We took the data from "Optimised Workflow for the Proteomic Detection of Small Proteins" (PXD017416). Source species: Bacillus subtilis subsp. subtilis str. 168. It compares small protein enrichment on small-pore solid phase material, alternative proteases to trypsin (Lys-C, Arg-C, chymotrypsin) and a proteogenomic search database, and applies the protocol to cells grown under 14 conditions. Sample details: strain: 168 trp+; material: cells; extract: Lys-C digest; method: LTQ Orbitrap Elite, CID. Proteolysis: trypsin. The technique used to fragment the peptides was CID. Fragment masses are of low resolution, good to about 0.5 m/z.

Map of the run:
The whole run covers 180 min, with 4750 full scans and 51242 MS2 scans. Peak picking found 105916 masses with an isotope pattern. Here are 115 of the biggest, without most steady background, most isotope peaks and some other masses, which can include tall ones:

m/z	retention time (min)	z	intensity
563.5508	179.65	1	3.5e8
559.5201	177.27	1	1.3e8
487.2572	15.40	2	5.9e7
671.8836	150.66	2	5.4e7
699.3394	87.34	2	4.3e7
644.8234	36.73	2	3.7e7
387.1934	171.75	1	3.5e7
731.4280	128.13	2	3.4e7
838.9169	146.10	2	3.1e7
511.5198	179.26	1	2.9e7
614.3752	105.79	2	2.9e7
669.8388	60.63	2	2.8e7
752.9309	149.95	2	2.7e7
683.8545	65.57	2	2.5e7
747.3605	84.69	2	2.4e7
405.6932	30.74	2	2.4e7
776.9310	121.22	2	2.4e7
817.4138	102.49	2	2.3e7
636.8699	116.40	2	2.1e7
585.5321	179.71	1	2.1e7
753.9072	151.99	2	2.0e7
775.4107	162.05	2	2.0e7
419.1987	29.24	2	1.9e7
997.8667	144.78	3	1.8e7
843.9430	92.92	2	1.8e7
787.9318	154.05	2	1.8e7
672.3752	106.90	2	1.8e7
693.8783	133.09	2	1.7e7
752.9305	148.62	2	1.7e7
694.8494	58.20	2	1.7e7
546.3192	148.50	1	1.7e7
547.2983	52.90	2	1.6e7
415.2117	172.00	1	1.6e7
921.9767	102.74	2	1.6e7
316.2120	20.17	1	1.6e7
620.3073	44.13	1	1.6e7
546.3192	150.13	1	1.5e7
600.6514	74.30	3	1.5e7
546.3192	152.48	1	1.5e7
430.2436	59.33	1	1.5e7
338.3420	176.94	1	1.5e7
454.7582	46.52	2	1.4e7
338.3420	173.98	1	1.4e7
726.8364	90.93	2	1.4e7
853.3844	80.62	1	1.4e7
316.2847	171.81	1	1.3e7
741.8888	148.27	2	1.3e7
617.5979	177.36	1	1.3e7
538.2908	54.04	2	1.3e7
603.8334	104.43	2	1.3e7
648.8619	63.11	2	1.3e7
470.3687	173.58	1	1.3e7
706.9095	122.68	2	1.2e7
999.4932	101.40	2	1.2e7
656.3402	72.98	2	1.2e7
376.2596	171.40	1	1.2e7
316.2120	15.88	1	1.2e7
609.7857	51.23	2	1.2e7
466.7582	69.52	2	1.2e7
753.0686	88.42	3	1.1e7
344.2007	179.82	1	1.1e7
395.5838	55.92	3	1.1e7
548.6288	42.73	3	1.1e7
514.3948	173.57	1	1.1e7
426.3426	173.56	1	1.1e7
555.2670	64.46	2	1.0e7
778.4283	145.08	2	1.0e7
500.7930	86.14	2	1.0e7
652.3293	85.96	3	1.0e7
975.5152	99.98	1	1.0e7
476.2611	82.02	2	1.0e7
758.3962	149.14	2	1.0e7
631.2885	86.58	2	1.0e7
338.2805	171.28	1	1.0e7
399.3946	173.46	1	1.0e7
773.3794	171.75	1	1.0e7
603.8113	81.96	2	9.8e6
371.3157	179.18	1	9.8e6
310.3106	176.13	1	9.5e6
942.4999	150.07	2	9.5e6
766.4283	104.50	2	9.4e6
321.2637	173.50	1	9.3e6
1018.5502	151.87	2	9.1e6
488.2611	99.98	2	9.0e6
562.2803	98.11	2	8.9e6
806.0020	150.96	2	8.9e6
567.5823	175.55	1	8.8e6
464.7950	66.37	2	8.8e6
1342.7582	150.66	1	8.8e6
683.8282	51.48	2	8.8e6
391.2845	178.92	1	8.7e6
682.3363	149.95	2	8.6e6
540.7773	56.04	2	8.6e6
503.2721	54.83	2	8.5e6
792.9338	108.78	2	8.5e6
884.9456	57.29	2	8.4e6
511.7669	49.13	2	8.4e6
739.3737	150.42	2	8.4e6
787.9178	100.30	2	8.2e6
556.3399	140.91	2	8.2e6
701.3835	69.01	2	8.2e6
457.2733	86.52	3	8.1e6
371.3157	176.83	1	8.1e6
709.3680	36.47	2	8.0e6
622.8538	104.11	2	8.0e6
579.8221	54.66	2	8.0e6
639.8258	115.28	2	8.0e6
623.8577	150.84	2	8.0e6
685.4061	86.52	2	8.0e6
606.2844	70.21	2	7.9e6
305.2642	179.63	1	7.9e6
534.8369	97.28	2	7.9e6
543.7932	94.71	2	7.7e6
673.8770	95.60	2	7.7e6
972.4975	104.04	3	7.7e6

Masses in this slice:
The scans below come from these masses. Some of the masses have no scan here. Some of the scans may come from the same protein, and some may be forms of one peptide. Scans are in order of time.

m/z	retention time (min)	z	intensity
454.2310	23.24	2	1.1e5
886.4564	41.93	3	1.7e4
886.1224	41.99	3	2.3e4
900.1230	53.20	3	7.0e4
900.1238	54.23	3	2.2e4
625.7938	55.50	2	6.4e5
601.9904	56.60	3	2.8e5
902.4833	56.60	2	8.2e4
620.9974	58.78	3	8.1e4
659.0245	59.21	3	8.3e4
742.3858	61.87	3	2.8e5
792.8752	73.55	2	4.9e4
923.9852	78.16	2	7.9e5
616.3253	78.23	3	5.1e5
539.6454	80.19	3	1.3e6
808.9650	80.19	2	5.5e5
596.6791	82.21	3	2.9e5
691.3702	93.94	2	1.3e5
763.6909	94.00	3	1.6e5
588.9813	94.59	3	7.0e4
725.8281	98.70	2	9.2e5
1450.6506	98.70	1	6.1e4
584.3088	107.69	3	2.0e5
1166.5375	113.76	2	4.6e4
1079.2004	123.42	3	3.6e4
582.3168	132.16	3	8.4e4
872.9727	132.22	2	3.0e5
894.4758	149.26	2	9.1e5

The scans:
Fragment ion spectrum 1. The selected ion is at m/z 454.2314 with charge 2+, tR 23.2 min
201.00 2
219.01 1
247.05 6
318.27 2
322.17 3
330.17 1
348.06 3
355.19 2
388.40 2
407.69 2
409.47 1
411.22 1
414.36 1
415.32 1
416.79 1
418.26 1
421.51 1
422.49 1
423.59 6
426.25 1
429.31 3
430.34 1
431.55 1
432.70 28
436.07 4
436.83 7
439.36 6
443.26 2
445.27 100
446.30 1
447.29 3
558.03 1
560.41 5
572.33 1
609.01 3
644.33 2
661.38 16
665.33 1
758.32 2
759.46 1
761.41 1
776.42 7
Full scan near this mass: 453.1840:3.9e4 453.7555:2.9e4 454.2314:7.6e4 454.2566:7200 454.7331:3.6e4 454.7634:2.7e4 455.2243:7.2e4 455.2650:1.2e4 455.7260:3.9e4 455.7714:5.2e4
Fragment annotation: {"447.29": "y3 +EK(carb)K", "560.41": "y4 +I", "661.38": "y5 +T", "776.42": "y6 +D", "247.05": "b2 +MD", "348.06": "b3 +T", "429.31": "y3-H2O", "322.17": "y5-H2O++", "443.26": "b4-H2O", "445.27": "parent-H2O++", "430.34": "y3-H2O iso1"}
Candidates:
1. MDTIEK(carb)K	probable, 90%
Source protein: Transketolase (tkt, P45694)

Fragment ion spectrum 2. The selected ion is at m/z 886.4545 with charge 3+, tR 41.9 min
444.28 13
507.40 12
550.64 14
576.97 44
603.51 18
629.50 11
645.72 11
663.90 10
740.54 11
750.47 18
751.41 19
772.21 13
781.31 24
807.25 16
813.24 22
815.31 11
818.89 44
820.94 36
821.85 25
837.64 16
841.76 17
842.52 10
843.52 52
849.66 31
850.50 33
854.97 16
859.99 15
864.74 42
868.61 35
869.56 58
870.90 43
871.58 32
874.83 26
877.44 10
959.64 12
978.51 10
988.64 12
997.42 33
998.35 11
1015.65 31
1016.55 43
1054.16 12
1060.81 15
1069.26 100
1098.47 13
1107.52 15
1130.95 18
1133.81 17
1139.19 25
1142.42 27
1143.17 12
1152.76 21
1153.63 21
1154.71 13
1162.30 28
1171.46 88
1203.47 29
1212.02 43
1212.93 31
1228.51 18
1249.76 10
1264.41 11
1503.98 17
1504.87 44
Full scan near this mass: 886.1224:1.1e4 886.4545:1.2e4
Fragment annotation: {"444.28": "y8++", "1015.65": "y10 +GA", "1152.76": "y11 +H", "576.97": "y11++", "997.42": "y20++", "1069.26": "y22++ +GS", "1171.46": "y24++ +GF", "781.31": "y24+++", "818.89": "y25+++ +I", "1504.87": "b16", "1212.02": "b25++", "837.64": "b26+++ +S", "1133.81": "y23-H2O++", "1162.30": "y24-H2O++"}
Candidates:
1. TTIGFGSPN(deam)RAGTSGVHGAPLGKEESK as its M+1 isotope	uncertain, 50%
2. TTIGFGSPNRAGTSGVHGAPLGKEESK as its M+2 isotope	outside chance, 5%
3. something unlisted	uncertain, 45%
Source protein: Transketolase (tkt, P45694), if the peptide is right

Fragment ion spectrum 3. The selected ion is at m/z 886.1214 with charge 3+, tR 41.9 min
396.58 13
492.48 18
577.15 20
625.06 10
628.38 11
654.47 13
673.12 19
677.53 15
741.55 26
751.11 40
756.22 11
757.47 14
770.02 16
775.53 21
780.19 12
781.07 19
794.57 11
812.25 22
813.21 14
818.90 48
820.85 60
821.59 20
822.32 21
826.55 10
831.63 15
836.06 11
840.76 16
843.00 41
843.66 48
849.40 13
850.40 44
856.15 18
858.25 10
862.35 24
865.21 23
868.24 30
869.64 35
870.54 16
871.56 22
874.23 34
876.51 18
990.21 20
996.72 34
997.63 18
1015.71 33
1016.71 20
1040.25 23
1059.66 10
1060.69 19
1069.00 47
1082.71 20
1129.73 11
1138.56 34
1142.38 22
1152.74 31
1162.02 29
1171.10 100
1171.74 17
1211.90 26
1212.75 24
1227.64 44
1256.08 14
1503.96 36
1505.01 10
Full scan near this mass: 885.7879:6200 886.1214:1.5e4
Fragment annotation: {"492.48": "y4", "677.53": "y6 +GK", "1015.71": "y10", "1152.74": "y11 +H", "996.72": "y20++", "1040.25": "y21++ +S", "1069.00": "y22++ +G", "1142.38": "y23++ +F", "781.07": "y24+++ +G", "818.90": "y25+++ +I", "1503.96": "b16", "820.85": "b17++ +H", "990.21": "b21++", "1082.71": "b23++ +GK", "1211.90": "b25++ +EE", "840.76": "b18-H2O++", "1016.71": "y10 iso1", "1505.01": "b16 iso1"}
Candidates:
1. TTIGFGSPNRAGTSGVHGAPLGKEESK as its M+1 isotope	favoured, 70%
2. TTIGFGSPN(deam)RAGTSGVHGAPLGKEESK	outside chance, 20%
Source protein: Transketolase (tkt, P45694)

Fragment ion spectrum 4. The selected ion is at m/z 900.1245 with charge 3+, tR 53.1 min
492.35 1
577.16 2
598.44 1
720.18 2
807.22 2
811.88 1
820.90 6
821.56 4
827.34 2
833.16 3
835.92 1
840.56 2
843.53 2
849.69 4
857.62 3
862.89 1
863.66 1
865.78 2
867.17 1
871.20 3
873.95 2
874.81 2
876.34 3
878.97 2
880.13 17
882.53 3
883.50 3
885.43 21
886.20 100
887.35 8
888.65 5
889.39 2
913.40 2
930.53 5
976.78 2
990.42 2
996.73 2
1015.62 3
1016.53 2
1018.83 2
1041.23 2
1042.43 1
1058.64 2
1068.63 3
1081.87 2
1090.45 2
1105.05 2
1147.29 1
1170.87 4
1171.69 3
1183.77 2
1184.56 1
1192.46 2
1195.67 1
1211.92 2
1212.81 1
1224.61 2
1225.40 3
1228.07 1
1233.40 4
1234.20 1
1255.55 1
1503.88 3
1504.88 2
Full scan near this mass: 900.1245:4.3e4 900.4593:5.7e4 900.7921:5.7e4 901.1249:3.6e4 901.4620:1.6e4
Fragment annotation: none
Candidates: none found

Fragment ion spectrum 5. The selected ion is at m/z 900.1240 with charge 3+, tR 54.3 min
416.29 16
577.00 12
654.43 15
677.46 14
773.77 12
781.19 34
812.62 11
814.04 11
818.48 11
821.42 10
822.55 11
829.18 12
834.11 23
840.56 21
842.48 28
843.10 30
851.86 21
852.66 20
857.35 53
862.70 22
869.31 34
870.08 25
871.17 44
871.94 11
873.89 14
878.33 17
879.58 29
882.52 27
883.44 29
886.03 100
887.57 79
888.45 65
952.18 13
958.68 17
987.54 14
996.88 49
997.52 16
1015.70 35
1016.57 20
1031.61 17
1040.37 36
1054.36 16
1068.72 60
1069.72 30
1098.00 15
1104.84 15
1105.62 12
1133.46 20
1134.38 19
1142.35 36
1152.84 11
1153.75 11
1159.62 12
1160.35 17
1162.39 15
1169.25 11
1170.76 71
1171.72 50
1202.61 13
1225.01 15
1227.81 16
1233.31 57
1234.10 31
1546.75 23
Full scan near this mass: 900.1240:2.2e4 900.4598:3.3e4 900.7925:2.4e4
Fragment annotation: {"677.46": "y6", "887.57": "y8 +PL", "958.68": "y9 +A", "1015.70": "y10 +G", "1152.84": "y11 +H", "577.00": "y11++", "996.88": "y20++", "1068.72": "y22++ +GS", "1142.35": "y23++ +F", "1170.76": "y24++ +G", "781.19": "y24+++", "416.29": "b4", "1202.61": "b12", "1546.75": "b16", "842.48": "b17++ +H", "871.17": "b18++ +G", "1233.31": "b25++", "997.52": "y10-H2O", "1159.62": "b24-H2O++", "1040.37": "y21++ or b22++", "1016.57": "y10 iso1"}
Candidates:
1. (carb)-TTIGFGSPNRAGTSGVHGAPLGKEESK	favoured, 80%
2. something unlisted	outside chance, 20%
Source protein: Transketolase (tkt, P45694), if the peptide is right

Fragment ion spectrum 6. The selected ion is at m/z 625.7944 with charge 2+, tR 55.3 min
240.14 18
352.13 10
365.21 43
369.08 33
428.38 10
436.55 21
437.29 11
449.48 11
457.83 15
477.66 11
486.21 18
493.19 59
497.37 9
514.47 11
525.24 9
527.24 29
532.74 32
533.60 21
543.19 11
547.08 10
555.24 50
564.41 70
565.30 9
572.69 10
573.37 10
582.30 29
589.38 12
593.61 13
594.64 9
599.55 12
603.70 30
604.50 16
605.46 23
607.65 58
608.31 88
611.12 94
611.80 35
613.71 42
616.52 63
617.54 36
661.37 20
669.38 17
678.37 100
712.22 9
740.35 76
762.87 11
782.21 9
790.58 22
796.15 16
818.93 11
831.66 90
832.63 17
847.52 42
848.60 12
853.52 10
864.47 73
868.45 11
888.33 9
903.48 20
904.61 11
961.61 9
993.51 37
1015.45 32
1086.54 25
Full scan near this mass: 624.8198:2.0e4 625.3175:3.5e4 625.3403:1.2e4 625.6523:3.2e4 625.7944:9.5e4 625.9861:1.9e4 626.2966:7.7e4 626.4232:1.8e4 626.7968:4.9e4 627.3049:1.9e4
Fragment annotation: {"365.21": "y3 +FAK", "493.19": "y4 +Q", "564.41": "y5 +A", "678.37": "y6 +N", "864.47": "y7 +W", "993.51": "y8 +E", "497.37": "y8++", "573.37": "b4", "661.37": "y6-NH3", "240.14": "b2-H2O", "369.08": "b3-H2O", "555.24": "b4-H2O", "740.35": "b6-H2O", "868.45": "b7-H2O", "1015.45": "b8-H2O", "1086.54": "b9-H2O", "616.52": "parent-H2O++", "565.30": "y5 iso1"}
Candidates:
1. EQEWNAQFAK	secure, 99%
Source protein: Transketolase (tkt, P45694)

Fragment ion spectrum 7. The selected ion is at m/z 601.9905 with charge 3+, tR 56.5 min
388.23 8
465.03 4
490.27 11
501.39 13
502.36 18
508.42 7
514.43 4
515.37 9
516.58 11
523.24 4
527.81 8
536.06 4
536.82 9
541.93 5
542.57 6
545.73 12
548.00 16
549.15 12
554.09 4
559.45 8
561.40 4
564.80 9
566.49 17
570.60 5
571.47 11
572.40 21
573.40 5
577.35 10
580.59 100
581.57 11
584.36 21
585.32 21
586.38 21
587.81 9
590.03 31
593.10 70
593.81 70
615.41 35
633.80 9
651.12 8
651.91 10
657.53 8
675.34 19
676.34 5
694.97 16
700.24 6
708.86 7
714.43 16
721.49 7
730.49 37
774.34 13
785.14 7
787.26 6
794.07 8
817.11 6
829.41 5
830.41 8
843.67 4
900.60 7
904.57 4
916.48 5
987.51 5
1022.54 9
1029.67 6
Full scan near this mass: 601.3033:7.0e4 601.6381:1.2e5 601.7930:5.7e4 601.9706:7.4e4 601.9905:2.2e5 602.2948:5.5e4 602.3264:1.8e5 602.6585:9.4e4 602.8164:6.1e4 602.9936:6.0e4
Fragment annotation: {"502.36": "y5", "615.41": "y6 +L", "714.43": "y7 +V", "843.67": "y8 +E", "900.60": "y9 +G", "987.51": "y10 +S", "694.97": "y14++", "787.26": "y16++ +LA", "830.41": "y17++ +S", "904.57": "b10", "545.73": "b12++ +GE", "708.86": "b15++ +VLN", "794.07": "b17++ +GL", "829.41": "b18++ +A", "536.82": "b12-H2O++", "586.38": "b13-H2O++", "730.49": "b8 or y15++"}
Candidates:
1. GSSLASRASSGEVLNGLAK	secure, 99%
Source protein: Transketolase (tkt, P45694)

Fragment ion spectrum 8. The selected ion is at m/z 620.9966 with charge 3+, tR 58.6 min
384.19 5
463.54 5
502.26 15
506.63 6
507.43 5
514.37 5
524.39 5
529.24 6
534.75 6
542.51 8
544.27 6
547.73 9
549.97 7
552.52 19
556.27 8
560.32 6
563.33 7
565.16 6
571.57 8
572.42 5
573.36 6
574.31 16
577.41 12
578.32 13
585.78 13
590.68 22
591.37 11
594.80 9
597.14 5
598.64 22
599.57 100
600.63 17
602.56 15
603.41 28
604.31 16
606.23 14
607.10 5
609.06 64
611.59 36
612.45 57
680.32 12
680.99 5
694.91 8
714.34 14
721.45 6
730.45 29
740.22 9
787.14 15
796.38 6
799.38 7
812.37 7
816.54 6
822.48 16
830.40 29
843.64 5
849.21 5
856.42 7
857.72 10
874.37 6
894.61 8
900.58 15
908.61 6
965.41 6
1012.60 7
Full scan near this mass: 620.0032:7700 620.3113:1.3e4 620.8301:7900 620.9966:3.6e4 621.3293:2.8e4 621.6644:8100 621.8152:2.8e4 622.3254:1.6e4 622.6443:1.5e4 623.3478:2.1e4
Compared with scan 7, this peptide measures about 57.02 Da heavier. Recurring here: scan 7's y5, y7, y9, y14++ and y17++. Shifted by that mass, divided by the ion's charge: that scan's b12++ to 574.31, b17++ to 822.48.
Fragment annotation: {"502.26": "y5", "714.34": "y7 +VL", "900.58": "y9 +GE", "573.36": "y12++ +ASS", "694.91": "y14++ +SR", "730.45": "y15++ +A", "830.40": "y17++ +SL", "560.32": "b6", "874.37": "b9 +RAS", "574.31": "b12++ +SGE", "680.32": "b14++ +VL", "822.48": "b17++ +NGL", "384.19": "b4-H2O", "787.14": "y16++ or b8"}
Candidates:
1. (cam)-GSSLASRASSGEVLNGLAK	favoured, 70%
2. something unlisted	outside chance, 30%
Source protein: Transketolase (tkt, P45694), if the peptide is right

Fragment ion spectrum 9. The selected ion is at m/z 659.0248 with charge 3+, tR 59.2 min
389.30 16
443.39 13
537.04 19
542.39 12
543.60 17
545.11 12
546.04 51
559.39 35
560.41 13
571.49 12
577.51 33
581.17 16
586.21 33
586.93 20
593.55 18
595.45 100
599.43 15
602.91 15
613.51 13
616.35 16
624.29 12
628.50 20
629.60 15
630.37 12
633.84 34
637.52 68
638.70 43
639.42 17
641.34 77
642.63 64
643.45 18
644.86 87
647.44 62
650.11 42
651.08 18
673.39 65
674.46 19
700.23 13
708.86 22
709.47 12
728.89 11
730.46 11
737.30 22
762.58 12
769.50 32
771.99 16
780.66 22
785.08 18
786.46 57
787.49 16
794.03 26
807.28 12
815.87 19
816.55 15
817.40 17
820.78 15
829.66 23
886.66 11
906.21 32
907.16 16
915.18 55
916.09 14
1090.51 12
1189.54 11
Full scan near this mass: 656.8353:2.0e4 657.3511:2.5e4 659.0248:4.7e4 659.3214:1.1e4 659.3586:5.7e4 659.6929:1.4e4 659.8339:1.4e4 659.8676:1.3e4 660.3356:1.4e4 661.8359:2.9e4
Relative to scan 7, the neutral mass is about 171.10 Da heavier. Recurring here: scan 7's b12++, b15++, b17++ and b18++. Moved by the same mass, divided by the ion's charge: that scan's y5 to 673.39 (y6 here), y6 to 786.46 (y7 here), y14++ to 780.66 (y15++ here).
Fragment annotation: {"389.30": "y3 +AK(carb)K", "559.39": "y5 +GL", "673.39": "y6 +N", "786.46": "y7 +L", "780.66": "y15++", "815.87": "y16++ +A", "730.46": "b8", "817.40": "b9 +S", "1090.51": "b12 +SGE", "546.04": "b12++", "1189.54": "b13 +V", "595.45": "b13++", "708.86": "b15++ +LN", "794.03": "b17++ +GL", "829.66": "b18++ +A", "915.18": "b19++ +K(carb)", "641.34": "b7-H2O", "785.08": "b17-H2O++", "737.30": "b16++ or y14++", "560.41": "y5 iso1", "674.46": "y6 iso1", "787.49": "y7 iso1"}
Candidates:
1. GSSLASRASSGEVLNGLAK(carb)K	probable, 90%
Source protein: Transketolase (tkt, P45694)

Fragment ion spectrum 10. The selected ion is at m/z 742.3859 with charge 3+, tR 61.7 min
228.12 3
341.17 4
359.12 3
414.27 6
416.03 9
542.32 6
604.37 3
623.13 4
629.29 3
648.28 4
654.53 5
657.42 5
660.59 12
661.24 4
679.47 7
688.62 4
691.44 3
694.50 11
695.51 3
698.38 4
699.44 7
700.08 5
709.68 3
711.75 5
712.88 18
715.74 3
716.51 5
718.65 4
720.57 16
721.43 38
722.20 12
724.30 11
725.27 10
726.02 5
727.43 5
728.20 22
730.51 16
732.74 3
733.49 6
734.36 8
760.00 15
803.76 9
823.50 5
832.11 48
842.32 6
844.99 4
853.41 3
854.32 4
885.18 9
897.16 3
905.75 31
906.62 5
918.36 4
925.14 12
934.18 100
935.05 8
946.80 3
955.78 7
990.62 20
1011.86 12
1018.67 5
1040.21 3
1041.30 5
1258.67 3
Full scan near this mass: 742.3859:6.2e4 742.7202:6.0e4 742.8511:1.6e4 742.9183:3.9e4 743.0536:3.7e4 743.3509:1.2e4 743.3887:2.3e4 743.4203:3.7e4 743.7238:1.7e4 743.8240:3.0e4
Fragment annotation: {"414.27": "y4", "542.32": "y6 +GA", "679.47": "y7 +H", "654.53": "y14++", "760.00": "y16++ +PN", "803.76": "y17++ +S", "832.11": "y18++ +G", "905.75": "y19++ +F", "934.18": "y20++ +G", "990.62": "y21++ +I", "1041.30": "y22++ +T", "694.50": "y22+++", "359.12": "b3 +(carb)-TTI", "416.03": "b4 +G", "918.36": "b9", "724.30": "b15++", "842.32": "b17++ +VH", "1011.86": "b21++", "1040.21": "b22++ +G", "925.14": "y20-H2O++", "228.12": "b2-H2O", "341.17": "b3-H2O"}
Candidates:
1. (carb)-TTIGFGSPNRAGTSGVHGAPLGK	probable, 85%
2. something unlisted	outside chance, 15%
Source protein: Transketolase (tkt, P45694)

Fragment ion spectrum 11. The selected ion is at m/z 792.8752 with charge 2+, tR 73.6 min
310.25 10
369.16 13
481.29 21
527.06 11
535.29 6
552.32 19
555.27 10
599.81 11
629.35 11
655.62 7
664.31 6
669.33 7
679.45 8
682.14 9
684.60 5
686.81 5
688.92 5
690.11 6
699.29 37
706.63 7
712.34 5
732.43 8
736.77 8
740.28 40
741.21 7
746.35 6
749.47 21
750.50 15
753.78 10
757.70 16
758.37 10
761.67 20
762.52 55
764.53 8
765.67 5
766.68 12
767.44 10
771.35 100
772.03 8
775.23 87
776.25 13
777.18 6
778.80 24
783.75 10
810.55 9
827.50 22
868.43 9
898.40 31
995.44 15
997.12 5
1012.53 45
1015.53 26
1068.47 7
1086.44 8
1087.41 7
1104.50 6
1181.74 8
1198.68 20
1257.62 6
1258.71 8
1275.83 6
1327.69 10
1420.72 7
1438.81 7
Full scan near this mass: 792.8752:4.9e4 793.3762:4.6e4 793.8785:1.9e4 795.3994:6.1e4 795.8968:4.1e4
Relative to scan 6, this peptide measures about 334.16 Da heavier. Shifted by that mass: that scan's y3 to 699.29 (y5 here), y4 to 827.50 (y6 here), y5 to 898.40 (y7 here), y6 to 1012.53 (y8 here), y7 to 1198.68 (y9 here).
Fragment annotation: {"310.25": "y2 +YK", "481.29": "y3 +K(carb)", "552.32": "y4 +A", "699.29": "y5 +F", "827.50": "y6 +Q", "898.40": "y7 +A", "1012.53": "y8 +N", "1198.68": "y9 +W", "599.81": "y9++", "1327.69": "y10 +E", "664.31": "y10++", "758.37": "b6", "1104.50": "b9 +QFA", "535.29": "y4-NH3", "995.44": "y8-NH3", "369.16": "b3-H2O", "555.27": "b4-H2O", "669.33": "b5-H2O", "740.28": "b6-H2O", "868.43": "b7-H2O", "1015.53": "b8-H2O", "1086.44": "b9-H2O", "1257.62": "b10-H2O", "1258.71": "b10-NH3", "1420.72": "b11-H2O", "783.75": "parent-H2O++"}
Candidates:
1. EQEWNAQFAK(carb)YK	probable, 90%
Source protein: Transketolase (tkt, P45694)

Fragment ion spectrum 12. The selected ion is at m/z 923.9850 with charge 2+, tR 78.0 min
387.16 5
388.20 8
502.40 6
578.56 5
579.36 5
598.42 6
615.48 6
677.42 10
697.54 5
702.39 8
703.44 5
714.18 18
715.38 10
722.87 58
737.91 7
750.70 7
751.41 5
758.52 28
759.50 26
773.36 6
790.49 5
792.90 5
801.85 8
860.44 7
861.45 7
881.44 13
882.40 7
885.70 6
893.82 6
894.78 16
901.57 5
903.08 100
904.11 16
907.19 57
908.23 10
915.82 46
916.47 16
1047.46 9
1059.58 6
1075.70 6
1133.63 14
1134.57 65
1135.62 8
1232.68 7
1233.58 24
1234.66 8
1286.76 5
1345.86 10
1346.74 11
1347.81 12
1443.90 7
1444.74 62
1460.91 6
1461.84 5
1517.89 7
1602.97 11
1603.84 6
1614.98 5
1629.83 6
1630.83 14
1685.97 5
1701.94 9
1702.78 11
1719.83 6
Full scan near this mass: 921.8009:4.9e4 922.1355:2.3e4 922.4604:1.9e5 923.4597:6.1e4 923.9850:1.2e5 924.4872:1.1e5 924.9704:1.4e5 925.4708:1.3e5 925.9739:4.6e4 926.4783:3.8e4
Fragment annotation: none
Candidates: unknown

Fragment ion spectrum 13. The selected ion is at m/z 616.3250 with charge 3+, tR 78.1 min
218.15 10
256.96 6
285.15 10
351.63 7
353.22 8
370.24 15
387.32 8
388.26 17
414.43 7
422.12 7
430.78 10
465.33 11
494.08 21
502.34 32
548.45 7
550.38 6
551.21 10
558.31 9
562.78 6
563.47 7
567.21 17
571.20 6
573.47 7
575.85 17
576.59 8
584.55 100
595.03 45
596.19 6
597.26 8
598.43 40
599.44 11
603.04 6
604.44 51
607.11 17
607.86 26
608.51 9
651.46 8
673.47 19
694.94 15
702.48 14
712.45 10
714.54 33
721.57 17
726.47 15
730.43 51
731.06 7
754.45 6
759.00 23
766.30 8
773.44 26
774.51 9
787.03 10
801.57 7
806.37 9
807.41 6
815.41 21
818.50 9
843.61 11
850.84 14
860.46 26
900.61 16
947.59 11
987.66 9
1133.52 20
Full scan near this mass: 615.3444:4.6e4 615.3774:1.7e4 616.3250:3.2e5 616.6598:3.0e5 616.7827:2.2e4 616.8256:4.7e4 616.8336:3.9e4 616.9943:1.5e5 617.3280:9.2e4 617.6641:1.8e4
Compared with scan 7, this peptide measures about 43.00 Da heavier. The peaks in common include scan 7's y5, y7, y8, y9, y10, y14++ and y16++. Moved by the same mass, divided by the ion's charge: scan 7's b10 to 947.59, b12++ to 567.21, b17++ to 815.41, b18++ to 850.84.
Fragment annotation: {"218.15": "y2 +AK", "502.34": "y5 +NGL", "714.54": "y7 +VL", "843.61": "y8 +E", "900.61": "y9 +G", "987.66": "y10 +S", "573.47": "y12++ +AS", "651.46": "y13++ +R", "694.94": "y14++ +S", "787.03": "y16++ +LA", "702.48": "b7", "351.63": "b7++", "773.44": "b8 +A", "387.32": "b8++", "860.46": "b9 +S", "430.78": "b9++", "947.59": "b10 +S", "1133.52": "b12 +GE", "567.21": "b12++", "673.47": "b14++ +VL", "759.00": "b16++ +NG", "815.41": "b17++ +L", "850.84": "b18++ +A", "598.43": "y6-NH3", "465.33": "b10-H2O++", "558.31": "b12-H2O++", "607.86": "b13-H2O++", "370.24": "b4-H2O or y4-H2O", "388.26": "y4 or b4", "721.57": "b15-H2O++ or y15-H2O++", "730.43": "y15++ or b15++", "599.44": "y6-NH3 iso1", "774.51": "b8 iso1"}
Candidates:
1. (carb)-GSSLASRASSGEVLNGLAK	probable, 85%
2. something unlisted	outside chance, 15%
Source protein: Transketolase (tkt, P45694)

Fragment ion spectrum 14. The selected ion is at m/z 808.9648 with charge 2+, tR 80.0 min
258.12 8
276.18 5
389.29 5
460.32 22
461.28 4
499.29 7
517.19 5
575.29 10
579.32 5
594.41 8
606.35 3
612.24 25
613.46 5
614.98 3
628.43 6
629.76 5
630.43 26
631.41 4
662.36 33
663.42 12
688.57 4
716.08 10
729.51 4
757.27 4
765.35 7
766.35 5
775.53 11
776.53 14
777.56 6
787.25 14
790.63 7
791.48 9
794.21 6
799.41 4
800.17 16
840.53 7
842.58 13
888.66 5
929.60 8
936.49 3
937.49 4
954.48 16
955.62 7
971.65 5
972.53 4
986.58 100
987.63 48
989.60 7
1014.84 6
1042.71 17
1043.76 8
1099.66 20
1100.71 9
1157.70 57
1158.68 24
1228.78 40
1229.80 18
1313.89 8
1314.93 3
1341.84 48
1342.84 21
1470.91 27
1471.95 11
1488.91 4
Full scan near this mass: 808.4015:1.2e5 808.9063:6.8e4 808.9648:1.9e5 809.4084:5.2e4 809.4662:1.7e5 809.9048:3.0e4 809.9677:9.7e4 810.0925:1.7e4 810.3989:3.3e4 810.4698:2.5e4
Fragment annotation: {"276.18": "y2 +EK", "389.29": "y3 +I", "460.32": "y4 +A", "575.29": "y5 +D", "688.57": "y6 +I", "775.53": "y7 +S", "888.66": "y8 +L", "989.60": "y9 +T", "716.08": "y13++", "258.12": "b3 +SVA", "628.43": "b6 +TIR", "729.51": "b7 +T", "842.58": "b8 +L", "929.60": "b9 +S", "1042.71": "b10 +I", "1157.70": "b11 +D", "1228.78": "b12 +A", "1341.84": "b13 +I", "1470.91": "b14 +E", "971.65": "y9-H2O", "1313.89": "a13", "800.17": "parent-H2O++", "461.28": "y4 iso1", "1043.76": "b10 iso1", "1158.68": "b11 iso1", "1229.80": "b12 iso1", "1471.95": "b14 iso1"}
Candidates:
1. SVATIRTLSIDAIEK	secure, 99%
Source protein: Transketolase (tkt, P45694)

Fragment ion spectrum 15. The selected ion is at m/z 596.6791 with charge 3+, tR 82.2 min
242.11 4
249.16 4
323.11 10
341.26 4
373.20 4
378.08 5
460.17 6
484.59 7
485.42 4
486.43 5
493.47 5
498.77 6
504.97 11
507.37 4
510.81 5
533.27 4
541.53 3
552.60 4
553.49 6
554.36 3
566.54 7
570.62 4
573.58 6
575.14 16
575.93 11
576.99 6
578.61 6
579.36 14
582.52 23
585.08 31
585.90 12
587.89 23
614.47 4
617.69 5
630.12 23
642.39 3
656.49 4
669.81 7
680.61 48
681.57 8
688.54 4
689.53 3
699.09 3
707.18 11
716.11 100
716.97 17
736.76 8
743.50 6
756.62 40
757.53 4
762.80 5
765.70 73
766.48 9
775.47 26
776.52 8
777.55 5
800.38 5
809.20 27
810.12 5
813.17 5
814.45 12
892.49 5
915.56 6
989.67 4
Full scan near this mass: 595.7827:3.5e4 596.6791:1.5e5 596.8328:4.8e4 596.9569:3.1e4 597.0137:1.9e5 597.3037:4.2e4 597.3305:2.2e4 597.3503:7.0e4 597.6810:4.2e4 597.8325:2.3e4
Fragment annotation: {"460.17": "y4", "575.14": "y5 +D", "688.54": "y6 +I", "775.47": "y7 +S", "989.67": "y9 +TL", "573.58": "y10++ +R", "630.12": "y11++ +I", "680.61": "y12++ +T", "716.11": "y13++ +A", "765.70": "y14++ +V", "809.20": "y15++ +S", "507.37": "b9++", "707.18": "y13-H2O++", "242.11": "b2-NH3", "756.62": "y14-H2O++ or b14++", "776.52": "y7 iso1"}
Candidates:
1. (carb)-KSVATIRTLSIDAIEK	uncertain, 50%
2. K(carb)SVATIRTLSIDAIEK	uncertain, 40%
Source protein: Transketolase (tkt, P45694)

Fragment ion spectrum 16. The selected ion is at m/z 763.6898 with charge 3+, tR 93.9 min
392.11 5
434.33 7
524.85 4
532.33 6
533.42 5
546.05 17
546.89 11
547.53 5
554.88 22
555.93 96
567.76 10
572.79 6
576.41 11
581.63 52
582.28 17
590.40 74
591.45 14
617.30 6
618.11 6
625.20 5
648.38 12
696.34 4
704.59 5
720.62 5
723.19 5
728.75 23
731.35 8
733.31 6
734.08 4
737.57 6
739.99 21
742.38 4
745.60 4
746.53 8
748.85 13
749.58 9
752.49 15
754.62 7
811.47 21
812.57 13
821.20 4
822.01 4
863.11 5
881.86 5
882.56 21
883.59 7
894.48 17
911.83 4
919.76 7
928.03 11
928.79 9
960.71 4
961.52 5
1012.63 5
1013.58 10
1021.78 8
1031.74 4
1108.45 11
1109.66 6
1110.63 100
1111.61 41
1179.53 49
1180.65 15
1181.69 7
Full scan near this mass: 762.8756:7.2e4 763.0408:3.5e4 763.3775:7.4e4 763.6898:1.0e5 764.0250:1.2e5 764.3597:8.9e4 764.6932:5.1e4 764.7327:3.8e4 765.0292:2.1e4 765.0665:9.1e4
Fragment annotation: {"434.33": "y3 +WTK", "648.38": "y5 +TL", "811.47": "y6 +Y", "882.56": "y7 +A", "1013.58": "y8 +M", "1110.63": "y9 +P", "555.93": "y9++", "752.49": "b8", "1108.45": "b12", "554.88": "b12++", "1179.53": "b13 +A", "590.40": "b13++", "739.99": "b16++ +PMA", "812.57": "y6 iso1", "883.59": "y7 iso1", "1111.61": "y9 iso1", "1180.65": "b13 iso1"}
Candidates:
1. ANSGHPGMPMGAAPMAYTLWTK	secure, 99%
Source protein: Transketolase (tkt, P45694)

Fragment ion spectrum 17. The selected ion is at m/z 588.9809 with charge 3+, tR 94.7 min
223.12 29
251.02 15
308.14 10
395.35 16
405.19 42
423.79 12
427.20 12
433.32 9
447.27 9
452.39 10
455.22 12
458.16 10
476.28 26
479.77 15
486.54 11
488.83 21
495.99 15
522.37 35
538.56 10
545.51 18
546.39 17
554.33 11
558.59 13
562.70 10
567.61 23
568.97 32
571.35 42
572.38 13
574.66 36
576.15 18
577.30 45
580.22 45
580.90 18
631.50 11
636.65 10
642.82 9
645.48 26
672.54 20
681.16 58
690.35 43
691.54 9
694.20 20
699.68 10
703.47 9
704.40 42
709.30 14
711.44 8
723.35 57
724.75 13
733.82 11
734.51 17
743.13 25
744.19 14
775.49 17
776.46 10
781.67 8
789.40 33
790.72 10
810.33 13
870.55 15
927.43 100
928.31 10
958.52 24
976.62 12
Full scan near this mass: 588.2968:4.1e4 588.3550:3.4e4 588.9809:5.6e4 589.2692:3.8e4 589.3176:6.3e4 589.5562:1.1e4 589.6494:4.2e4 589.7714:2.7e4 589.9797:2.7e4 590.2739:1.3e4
Fragment annotation: {"405.19": "y4", "476.28": "y5 +A", "704.40": "y7 +DL", "775.49": "y8 +A", "976.62": "y11 +GGS", "488.83": "y11++", "538.56": "y12++ +V", "733.82": "y15++ +PFF", "790.72": "y16++ +I", "690.35": "b5", "789.40": "b6 +V", "395.35": "b6++", "423.79": "b7++ +G", "452.39": "b8++ +G", "495.99": "b9++ +S", "645.48": "b12++ +ADL", "681.16": "b13++ +A", "709.30": "b14++ +G", "522.37": "b10-H2O++", "691.54": "b5 iso1", "776.46": "y8 iso1"}
Candidates:
1. (cam)-KIPFFVGGSADLAGSNK	favoured, 80%
2. something unlisted	outside chance, 20%
Source protein: Transketolase (tkt, P45694), if the peptide is right

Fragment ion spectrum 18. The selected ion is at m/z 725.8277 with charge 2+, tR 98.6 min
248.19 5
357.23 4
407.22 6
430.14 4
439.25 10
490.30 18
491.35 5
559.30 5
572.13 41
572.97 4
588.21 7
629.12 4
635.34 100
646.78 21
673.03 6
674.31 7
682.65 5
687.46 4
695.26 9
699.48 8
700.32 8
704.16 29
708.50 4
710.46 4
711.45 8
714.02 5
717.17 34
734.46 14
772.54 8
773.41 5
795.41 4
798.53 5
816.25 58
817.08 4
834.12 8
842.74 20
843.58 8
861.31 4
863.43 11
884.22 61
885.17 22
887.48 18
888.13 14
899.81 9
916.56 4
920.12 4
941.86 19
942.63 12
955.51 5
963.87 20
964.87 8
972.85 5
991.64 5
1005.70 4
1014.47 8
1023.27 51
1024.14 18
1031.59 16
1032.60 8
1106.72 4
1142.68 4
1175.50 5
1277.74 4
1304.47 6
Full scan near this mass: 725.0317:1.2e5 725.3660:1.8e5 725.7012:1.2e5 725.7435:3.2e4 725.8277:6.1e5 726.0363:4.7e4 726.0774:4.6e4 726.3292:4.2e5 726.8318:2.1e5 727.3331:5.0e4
Fragment annotation: {"439.25": "y3 +YEK", "635.34": "y5 +PV", "734.46": "y6 +V", "863.43": "y7 +E", "991.64": "y8 +Q", "646.78": "y10++ +WD", "588.21": "b4", "816.25": "b6 +EV", "1175.50": "b9 +PVY", "1304.47": "b10 +E", "817.08": "b6 iso1"}
Candidates:
1. (carb)-DWDQEVPVYEK	probable, 85%
2. something unlisted	outside chance, 15%
Source protein: Transketolase (tkt, P45694)

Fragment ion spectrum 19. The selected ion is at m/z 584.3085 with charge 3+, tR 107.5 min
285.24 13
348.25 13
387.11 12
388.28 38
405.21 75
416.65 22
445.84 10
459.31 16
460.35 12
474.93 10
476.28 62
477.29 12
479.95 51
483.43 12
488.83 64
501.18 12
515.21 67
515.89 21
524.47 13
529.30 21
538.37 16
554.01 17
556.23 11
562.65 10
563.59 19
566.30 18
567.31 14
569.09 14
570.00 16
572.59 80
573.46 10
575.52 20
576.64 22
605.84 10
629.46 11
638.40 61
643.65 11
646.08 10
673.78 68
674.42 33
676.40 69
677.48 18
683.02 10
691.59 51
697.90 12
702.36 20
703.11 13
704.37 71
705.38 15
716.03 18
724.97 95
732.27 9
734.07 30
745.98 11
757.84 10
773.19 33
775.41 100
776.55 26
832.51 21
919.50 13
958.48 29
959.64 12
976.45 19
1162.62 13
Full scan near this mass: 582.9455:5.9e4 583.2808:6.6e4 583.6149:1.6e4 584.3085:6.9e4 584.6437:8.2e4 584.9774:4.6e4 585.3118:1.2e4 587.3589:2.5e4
Fragment annotation: {"348.25": "y3 +SNK", "405.21": "y4 +G", "476.28": "y5 +A", "704.37": "y7 +DL", "775.41": "y8 +A", "919.50": "y10 +GS", "538.37": "y12++ +VG", "734.07": "y15++ +PFF", "285.24": "b2 +K(carb)I", "529.30": "b4 +PF", "676.40": "b5 +F", "832.51": "b7 +VG", "524.47": "b10++ +GSA", "1162.62": "b11 +D", "638.40": "b12++ +L", "673.78": "b13++ +A", "702.36": "b14++ +G", "745.98": "b15++ +S", "629.46": "b12-H2O++", "388.28": "y8++ or b6++", "479.95": "b9-H2O++ or y11-H2O++", "488.83": "y11++ or b9++", "958.48": "b9-H2O or y11-H2O", "976.45": "y11 or b9", "477.29": "y5 iso1", "677.48": "b5 iso1", "705.38": "y7 iso1", "776.55": "y8 iso1"}
Candidates:
1. K(carb)IPFFVGGSADLAGSNK	uncertain, 45%
2. (carb)-KIPFFVGGSADLAGSNK	uncertain, 40%
3. something unlisted	outside chance, 15%
Source protein: Transketolase (tkt, P45694)

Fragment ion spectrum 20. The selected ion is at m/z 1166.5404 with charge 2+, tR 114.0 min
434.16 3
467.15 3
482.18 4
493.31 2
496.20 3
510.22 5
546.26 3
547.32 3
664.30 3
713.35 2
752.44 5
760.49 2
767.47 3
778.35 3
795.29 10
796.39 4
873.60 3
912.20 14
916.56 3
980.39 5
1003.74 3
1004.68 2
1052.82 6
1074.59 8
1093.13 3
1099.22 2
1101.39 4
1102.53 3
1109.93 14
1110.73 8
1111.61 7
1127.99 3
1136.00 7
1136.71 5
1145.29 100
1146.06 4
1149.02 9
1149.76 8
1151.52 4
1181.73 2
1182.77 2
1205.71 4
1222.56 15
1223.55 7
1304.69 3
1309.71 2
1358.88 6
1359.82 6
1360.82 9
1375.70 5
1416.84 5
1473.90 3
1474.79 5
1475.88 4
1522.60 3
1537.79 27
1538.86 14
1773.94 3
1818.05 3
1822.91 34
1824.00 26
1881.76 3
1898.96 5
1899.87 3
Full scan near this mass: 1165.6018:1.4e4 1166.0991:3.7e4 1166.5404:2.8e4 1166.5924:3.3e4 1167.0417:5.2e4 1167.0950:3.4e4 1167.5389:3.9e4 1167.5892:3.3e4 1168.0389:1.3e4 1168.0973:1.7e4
Against scan 16, the neutral mass is about 43.02 Da heavier. Shared peaks include scan 16's y3. Moved by the same mass: that scan's b8 to 795.29, b12 to 1151.52, b13 to 1222.56.
Fragment annotation: {"434.16": "y3 +WTK", "547.32": "y4 +L", "1181.73": "y10", "1309.71": "y12 +GA", "1537.79": "y14 +PM", "1822.91": "y17 +PGM", "912.20": "y17++", "1109.93": "y21++", "510.22": "b5", "664.30": "b7 +PG", "795.29": "b8 +M", "1151.52": "b12", "1222.56": "b13 +A", "1898.96": "b19", "493.31": "b5-NH3", "778.35": "b8-NH3", "1881.76": "b19-NH3", "482.18": "a5", "767.47": "a8", "796.39": "b8 iso1", "1182.77": "y10 iso1", "1223.55": "b13 iso1", "1538.86": "y14 iso1", "1824.00": "y17 iso1", "1899.87": "b19 iso1"}
Candidates:
1. (carb)-ANSGHPGMPMGAAPMAYTLWTK	favoured, 80%
2. something unlisted	outside chance, 20%
Source protein: Transketolase (tkt, P45694), if the peptide is right

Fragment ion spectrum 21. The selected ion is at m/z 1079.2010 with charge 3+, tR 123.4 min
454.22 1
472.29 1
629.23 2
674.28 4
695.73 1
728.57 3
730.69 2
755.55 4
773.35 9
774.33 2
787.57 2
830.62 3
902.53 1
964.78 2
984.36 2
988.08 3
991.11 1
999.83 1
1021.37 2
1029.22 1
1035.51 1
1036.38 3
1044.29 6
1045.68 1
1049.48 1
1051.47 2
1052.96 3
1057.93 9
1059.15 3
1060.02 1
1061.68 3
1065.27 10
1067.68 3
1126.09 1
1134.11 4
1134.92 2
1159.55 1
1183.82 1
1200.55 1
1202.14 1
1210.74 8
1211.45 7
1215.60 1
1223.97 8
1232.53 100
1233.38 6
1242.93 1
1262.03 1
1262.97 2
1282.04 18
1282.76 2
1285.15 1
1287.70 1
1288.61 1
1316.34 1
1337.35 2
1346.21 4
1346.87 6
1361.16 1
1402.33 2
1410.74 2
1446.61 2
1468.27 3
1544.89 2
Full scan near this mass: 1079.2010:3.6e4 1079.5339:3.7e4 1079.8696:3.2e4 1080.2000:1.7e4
Fragment annotation: {"830.62": "y17++", "988.08": "y20++ +K(carb)GS", "1134.11": "y22++ +YE", "1232.53": "y24++ +PV", "1282.04": "y25++ +V", "1346.21": "y26++ +E", "674.28": "b5", "773.35": "b6 +V", "1223.97": "y24-NH3++", "774.33": "b6 iso1"}
Candidates:
1. DWDQEVPVYEK(carb)GSSLASRASSGEVLNGLAK	outside chance, 30%
2. something unlisted	favoured, 70%
Source protein: Transketolase (tkt, P45694), if the peptide is right

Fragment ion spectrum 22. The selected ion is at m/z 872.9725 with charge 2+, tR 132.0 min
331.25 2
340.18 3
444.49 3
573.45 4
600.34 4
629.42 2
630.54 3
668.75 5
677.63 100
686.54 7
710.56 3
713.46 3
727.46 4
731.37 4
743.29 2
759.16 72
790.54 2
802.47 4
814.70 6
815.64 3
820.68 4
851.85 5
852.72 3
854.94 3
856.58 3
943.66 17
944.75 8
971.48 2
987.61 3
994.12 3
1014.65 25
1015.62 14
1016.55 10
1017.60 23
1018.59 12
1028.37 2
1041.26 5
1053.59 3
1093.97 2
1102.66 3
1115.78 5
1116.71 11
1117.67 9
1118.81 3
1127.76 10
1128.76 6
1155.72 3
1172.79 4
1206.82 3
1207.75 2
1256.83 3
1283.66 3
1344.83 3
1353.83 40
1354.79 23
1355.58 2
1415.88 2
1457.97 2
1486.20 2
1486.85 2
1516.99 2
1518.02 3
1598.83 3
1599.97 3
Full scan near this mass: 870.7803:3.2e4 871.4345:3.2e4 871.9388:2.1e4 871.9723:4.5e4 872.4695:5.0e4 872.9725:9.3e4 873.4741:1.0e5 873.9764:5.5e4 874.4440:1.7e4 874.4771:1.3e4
Fragment annotation: {"331.25": "y3 +AIK", "444.49": "y4 +L", "573.45": "y5 +E", "686.54": "y6 +L", "814.70": "y7 +Q", "943.66": "y8 +E", "1014.65": "y9 +A", "1127.76": "y10 +L", "1256.83": "y11 +E", "1353.83": "y12 +P", "677.63": "y12++", "1516.99": "y13 +Y", "759.16": "y13++", "731.37": "b6", "802.47": "b7 +A", "1172.79": "b10 +EQL", "1598.83": "b14", "600.34": "b5-H2O", "713.46": "b6-H2O", "1155.72": "b10-NH3", "1283.66": "b11-H2O", "815.64": "y7 iso1", "944.75": "y8 iso1", "1015.62": "y9 iso1", "1128.76": "y10 iso1", "1354.79": "y12 iso1", "1599.97": "b14 iso1"}
Candidates:
1. EVYPELAEQLELAIK	secure, 99%
Source protein: Transketolase (tkt, P45694)

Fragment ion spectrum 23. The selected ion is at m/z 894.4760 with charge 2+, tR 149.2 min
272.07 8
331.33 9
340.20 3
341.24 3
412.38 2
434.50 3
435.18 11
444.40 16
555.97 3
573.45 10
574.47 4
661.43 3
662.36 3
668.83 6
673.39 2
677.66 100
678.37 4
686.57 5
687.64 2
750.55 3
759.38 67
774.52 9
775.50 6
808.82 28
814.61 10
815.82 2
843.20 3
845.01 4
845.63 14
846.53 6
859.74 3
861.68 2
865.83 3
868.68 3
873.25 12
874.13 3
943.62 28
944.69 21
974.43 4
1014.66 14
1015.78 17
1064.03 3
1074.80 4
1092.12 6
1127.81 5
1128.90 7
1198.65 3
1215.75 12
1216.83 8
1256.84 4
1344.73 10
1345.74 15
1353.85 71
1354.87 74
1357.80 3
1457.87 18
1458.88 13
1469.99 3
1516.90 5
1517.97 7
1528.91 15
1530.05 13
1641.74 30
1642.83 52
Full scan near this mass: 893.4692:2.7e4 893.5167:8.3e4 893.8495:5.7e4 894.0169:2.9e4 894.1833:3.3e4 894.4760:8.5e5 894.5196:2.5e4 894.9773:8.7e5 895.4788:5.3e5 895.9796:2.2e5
Against scan 22, this peptide measures about 43.01 Da heavier. Recurring here: scan 22's y8, y9, y10, y11, y12, y12++, y13 and y13++. Moved by the same mass: scan 22's b6 to 774.52, b7 to 845.63, b10 to 1215.75.
Fragment annotation: {"331.33": "y3 +AIK", "444.40": "y4 +L", "573.45": "y5 +E", "686.57": "y6 +L", "814.61": "y7 +Q", "943.62": "y8 +E", "1014.66": "y9 +A", "1127.81": "y10 +L", "1256.84": "y11 +E", "1353.85": "y12 +P", "677.66": "y12++", "1516.90": "y13 +Y", "759.38": "y13++", "808.82": "y14++ +V", "272.07": "b2 +(carb)-EV", "435.18": "b3 +Y", "661.43": "b5 +PE", "774.52": "b6 +L", "845.63": "b7 +A", "974.43": "b8 +E", "1215.75": "b10 +QL", "1344.73": "b11 +E", "1457.87": "b12 +L", "1528.91": "b13 +A", "1198.65": "b10-NH3", "574.47": "y5 iso1", "687.64": "y6 iso1", "846.53": "b7 iso1", "944.69": "y8 iso1", "1216.83": "b10 iso1", "1354.87": "y12 iso1", "1458.88": "b12 iso1", "1530.05": "b13 iso1"}
Candidates:
1. (carb)-EVYPELAEQLELAIK	probable, 90%
Source protein: Transketolase (tkt, P45694)

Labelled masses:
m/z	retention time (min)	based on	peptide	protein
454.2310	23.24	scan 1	MDTIEK(carb)K	tkt
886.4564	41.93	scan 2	TTIGFGSPN(deam)RAGTSGVHGAPLGKEESK as its M+1 isotope (only a guess)	tkt, if the peptide is right
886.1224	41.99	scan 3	TTIGFGSPNRAGTSGVHGAPLGKEESK as its M+1 isotope (uncertain)	tkt
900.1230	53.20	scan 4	no label	-
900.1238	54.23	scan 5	(carb)-TTIGFGSPNRAGTSGVHGAPLGKEESK (uncertain)	tkt, if the peptide is right
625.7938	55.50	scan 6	EQEWNAQFAK	tkt
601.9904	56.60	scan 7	GSSLASRASSGEVLNGLAK	tkt
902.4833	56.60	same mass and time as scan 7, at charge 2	GSSLASRASSGEVLNGLAK	tkt
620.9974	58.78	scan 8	(cam)-GSSLASRASSGEVLNGLAK (uncertain)	tkt, if the peptide is right
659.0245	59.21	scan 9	GSSLASRASSGEVLNGLAK(carb)K	tkt
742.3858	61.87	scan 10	(carb)-TTIGFGSPNRAGTSGVHGAPLGK	tkt
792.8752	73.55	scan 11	EQEWNAQFAK(carb)YK	tkt
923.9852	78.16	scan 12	no label	-
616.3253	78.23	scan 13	(carb)-GSSLASRASSGEVLNGLAK	tkt
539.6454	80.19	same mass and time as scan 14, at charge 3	SVATIRTLSIDAIEK	tkt
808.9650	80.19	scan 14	SVATIRTLSIDAIEK	tkt
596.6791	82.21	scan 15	(carb)-KSVATIRTLSIDAIEK (site uncertain)	tkt
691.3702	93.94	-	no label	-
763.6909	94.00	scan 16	ANSGHPGMPMGAAPMAYTLWTK	tkt
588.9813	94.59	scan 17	(cam)-KIPFFVGGSADLAGSNK (uncertain)	tkt, if the peptide is right
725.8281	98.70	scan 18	(carb)-DWDQEVPVYEK	tkt
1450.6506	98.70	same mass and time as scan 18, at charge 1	(carb)-DWDQEVPVYEK	tkt
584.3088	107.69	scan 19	K(carb)IPFFVGGSADLAGSNK (site uncertain)	tkt
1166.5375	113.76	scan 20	(carb)-ANSGHPGMPMGAAPMAYTLWTK (uncertain)	tkt, if the peptide is right
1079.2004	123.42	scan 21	DWDQEVPVYEK(carb)GSSLASRASSGEVLNGLAK (only a guess)	tkt, if the peptide is right
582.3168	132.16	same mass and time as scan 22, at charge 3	EVYPELAEQLELAIK	tkt
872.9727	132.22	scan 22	EVYPELAEQLELAIK	tkt
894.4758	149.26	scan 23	(carb)-EVYPELAEQLELAIK	tkt

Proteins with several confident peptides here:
- Scans 1, 3, 6, 7, 9, 10, 11, 13, 14, 15, 16, 18, 19, 22 and 23: 13 peptides of Transketolase (tkt, P45694). These scans cover residues 1-44, 246-272, 308-334 and 340-386 of its 667 residues. Scans 2, 5, 8, 17, 20 and 21 may belong here too.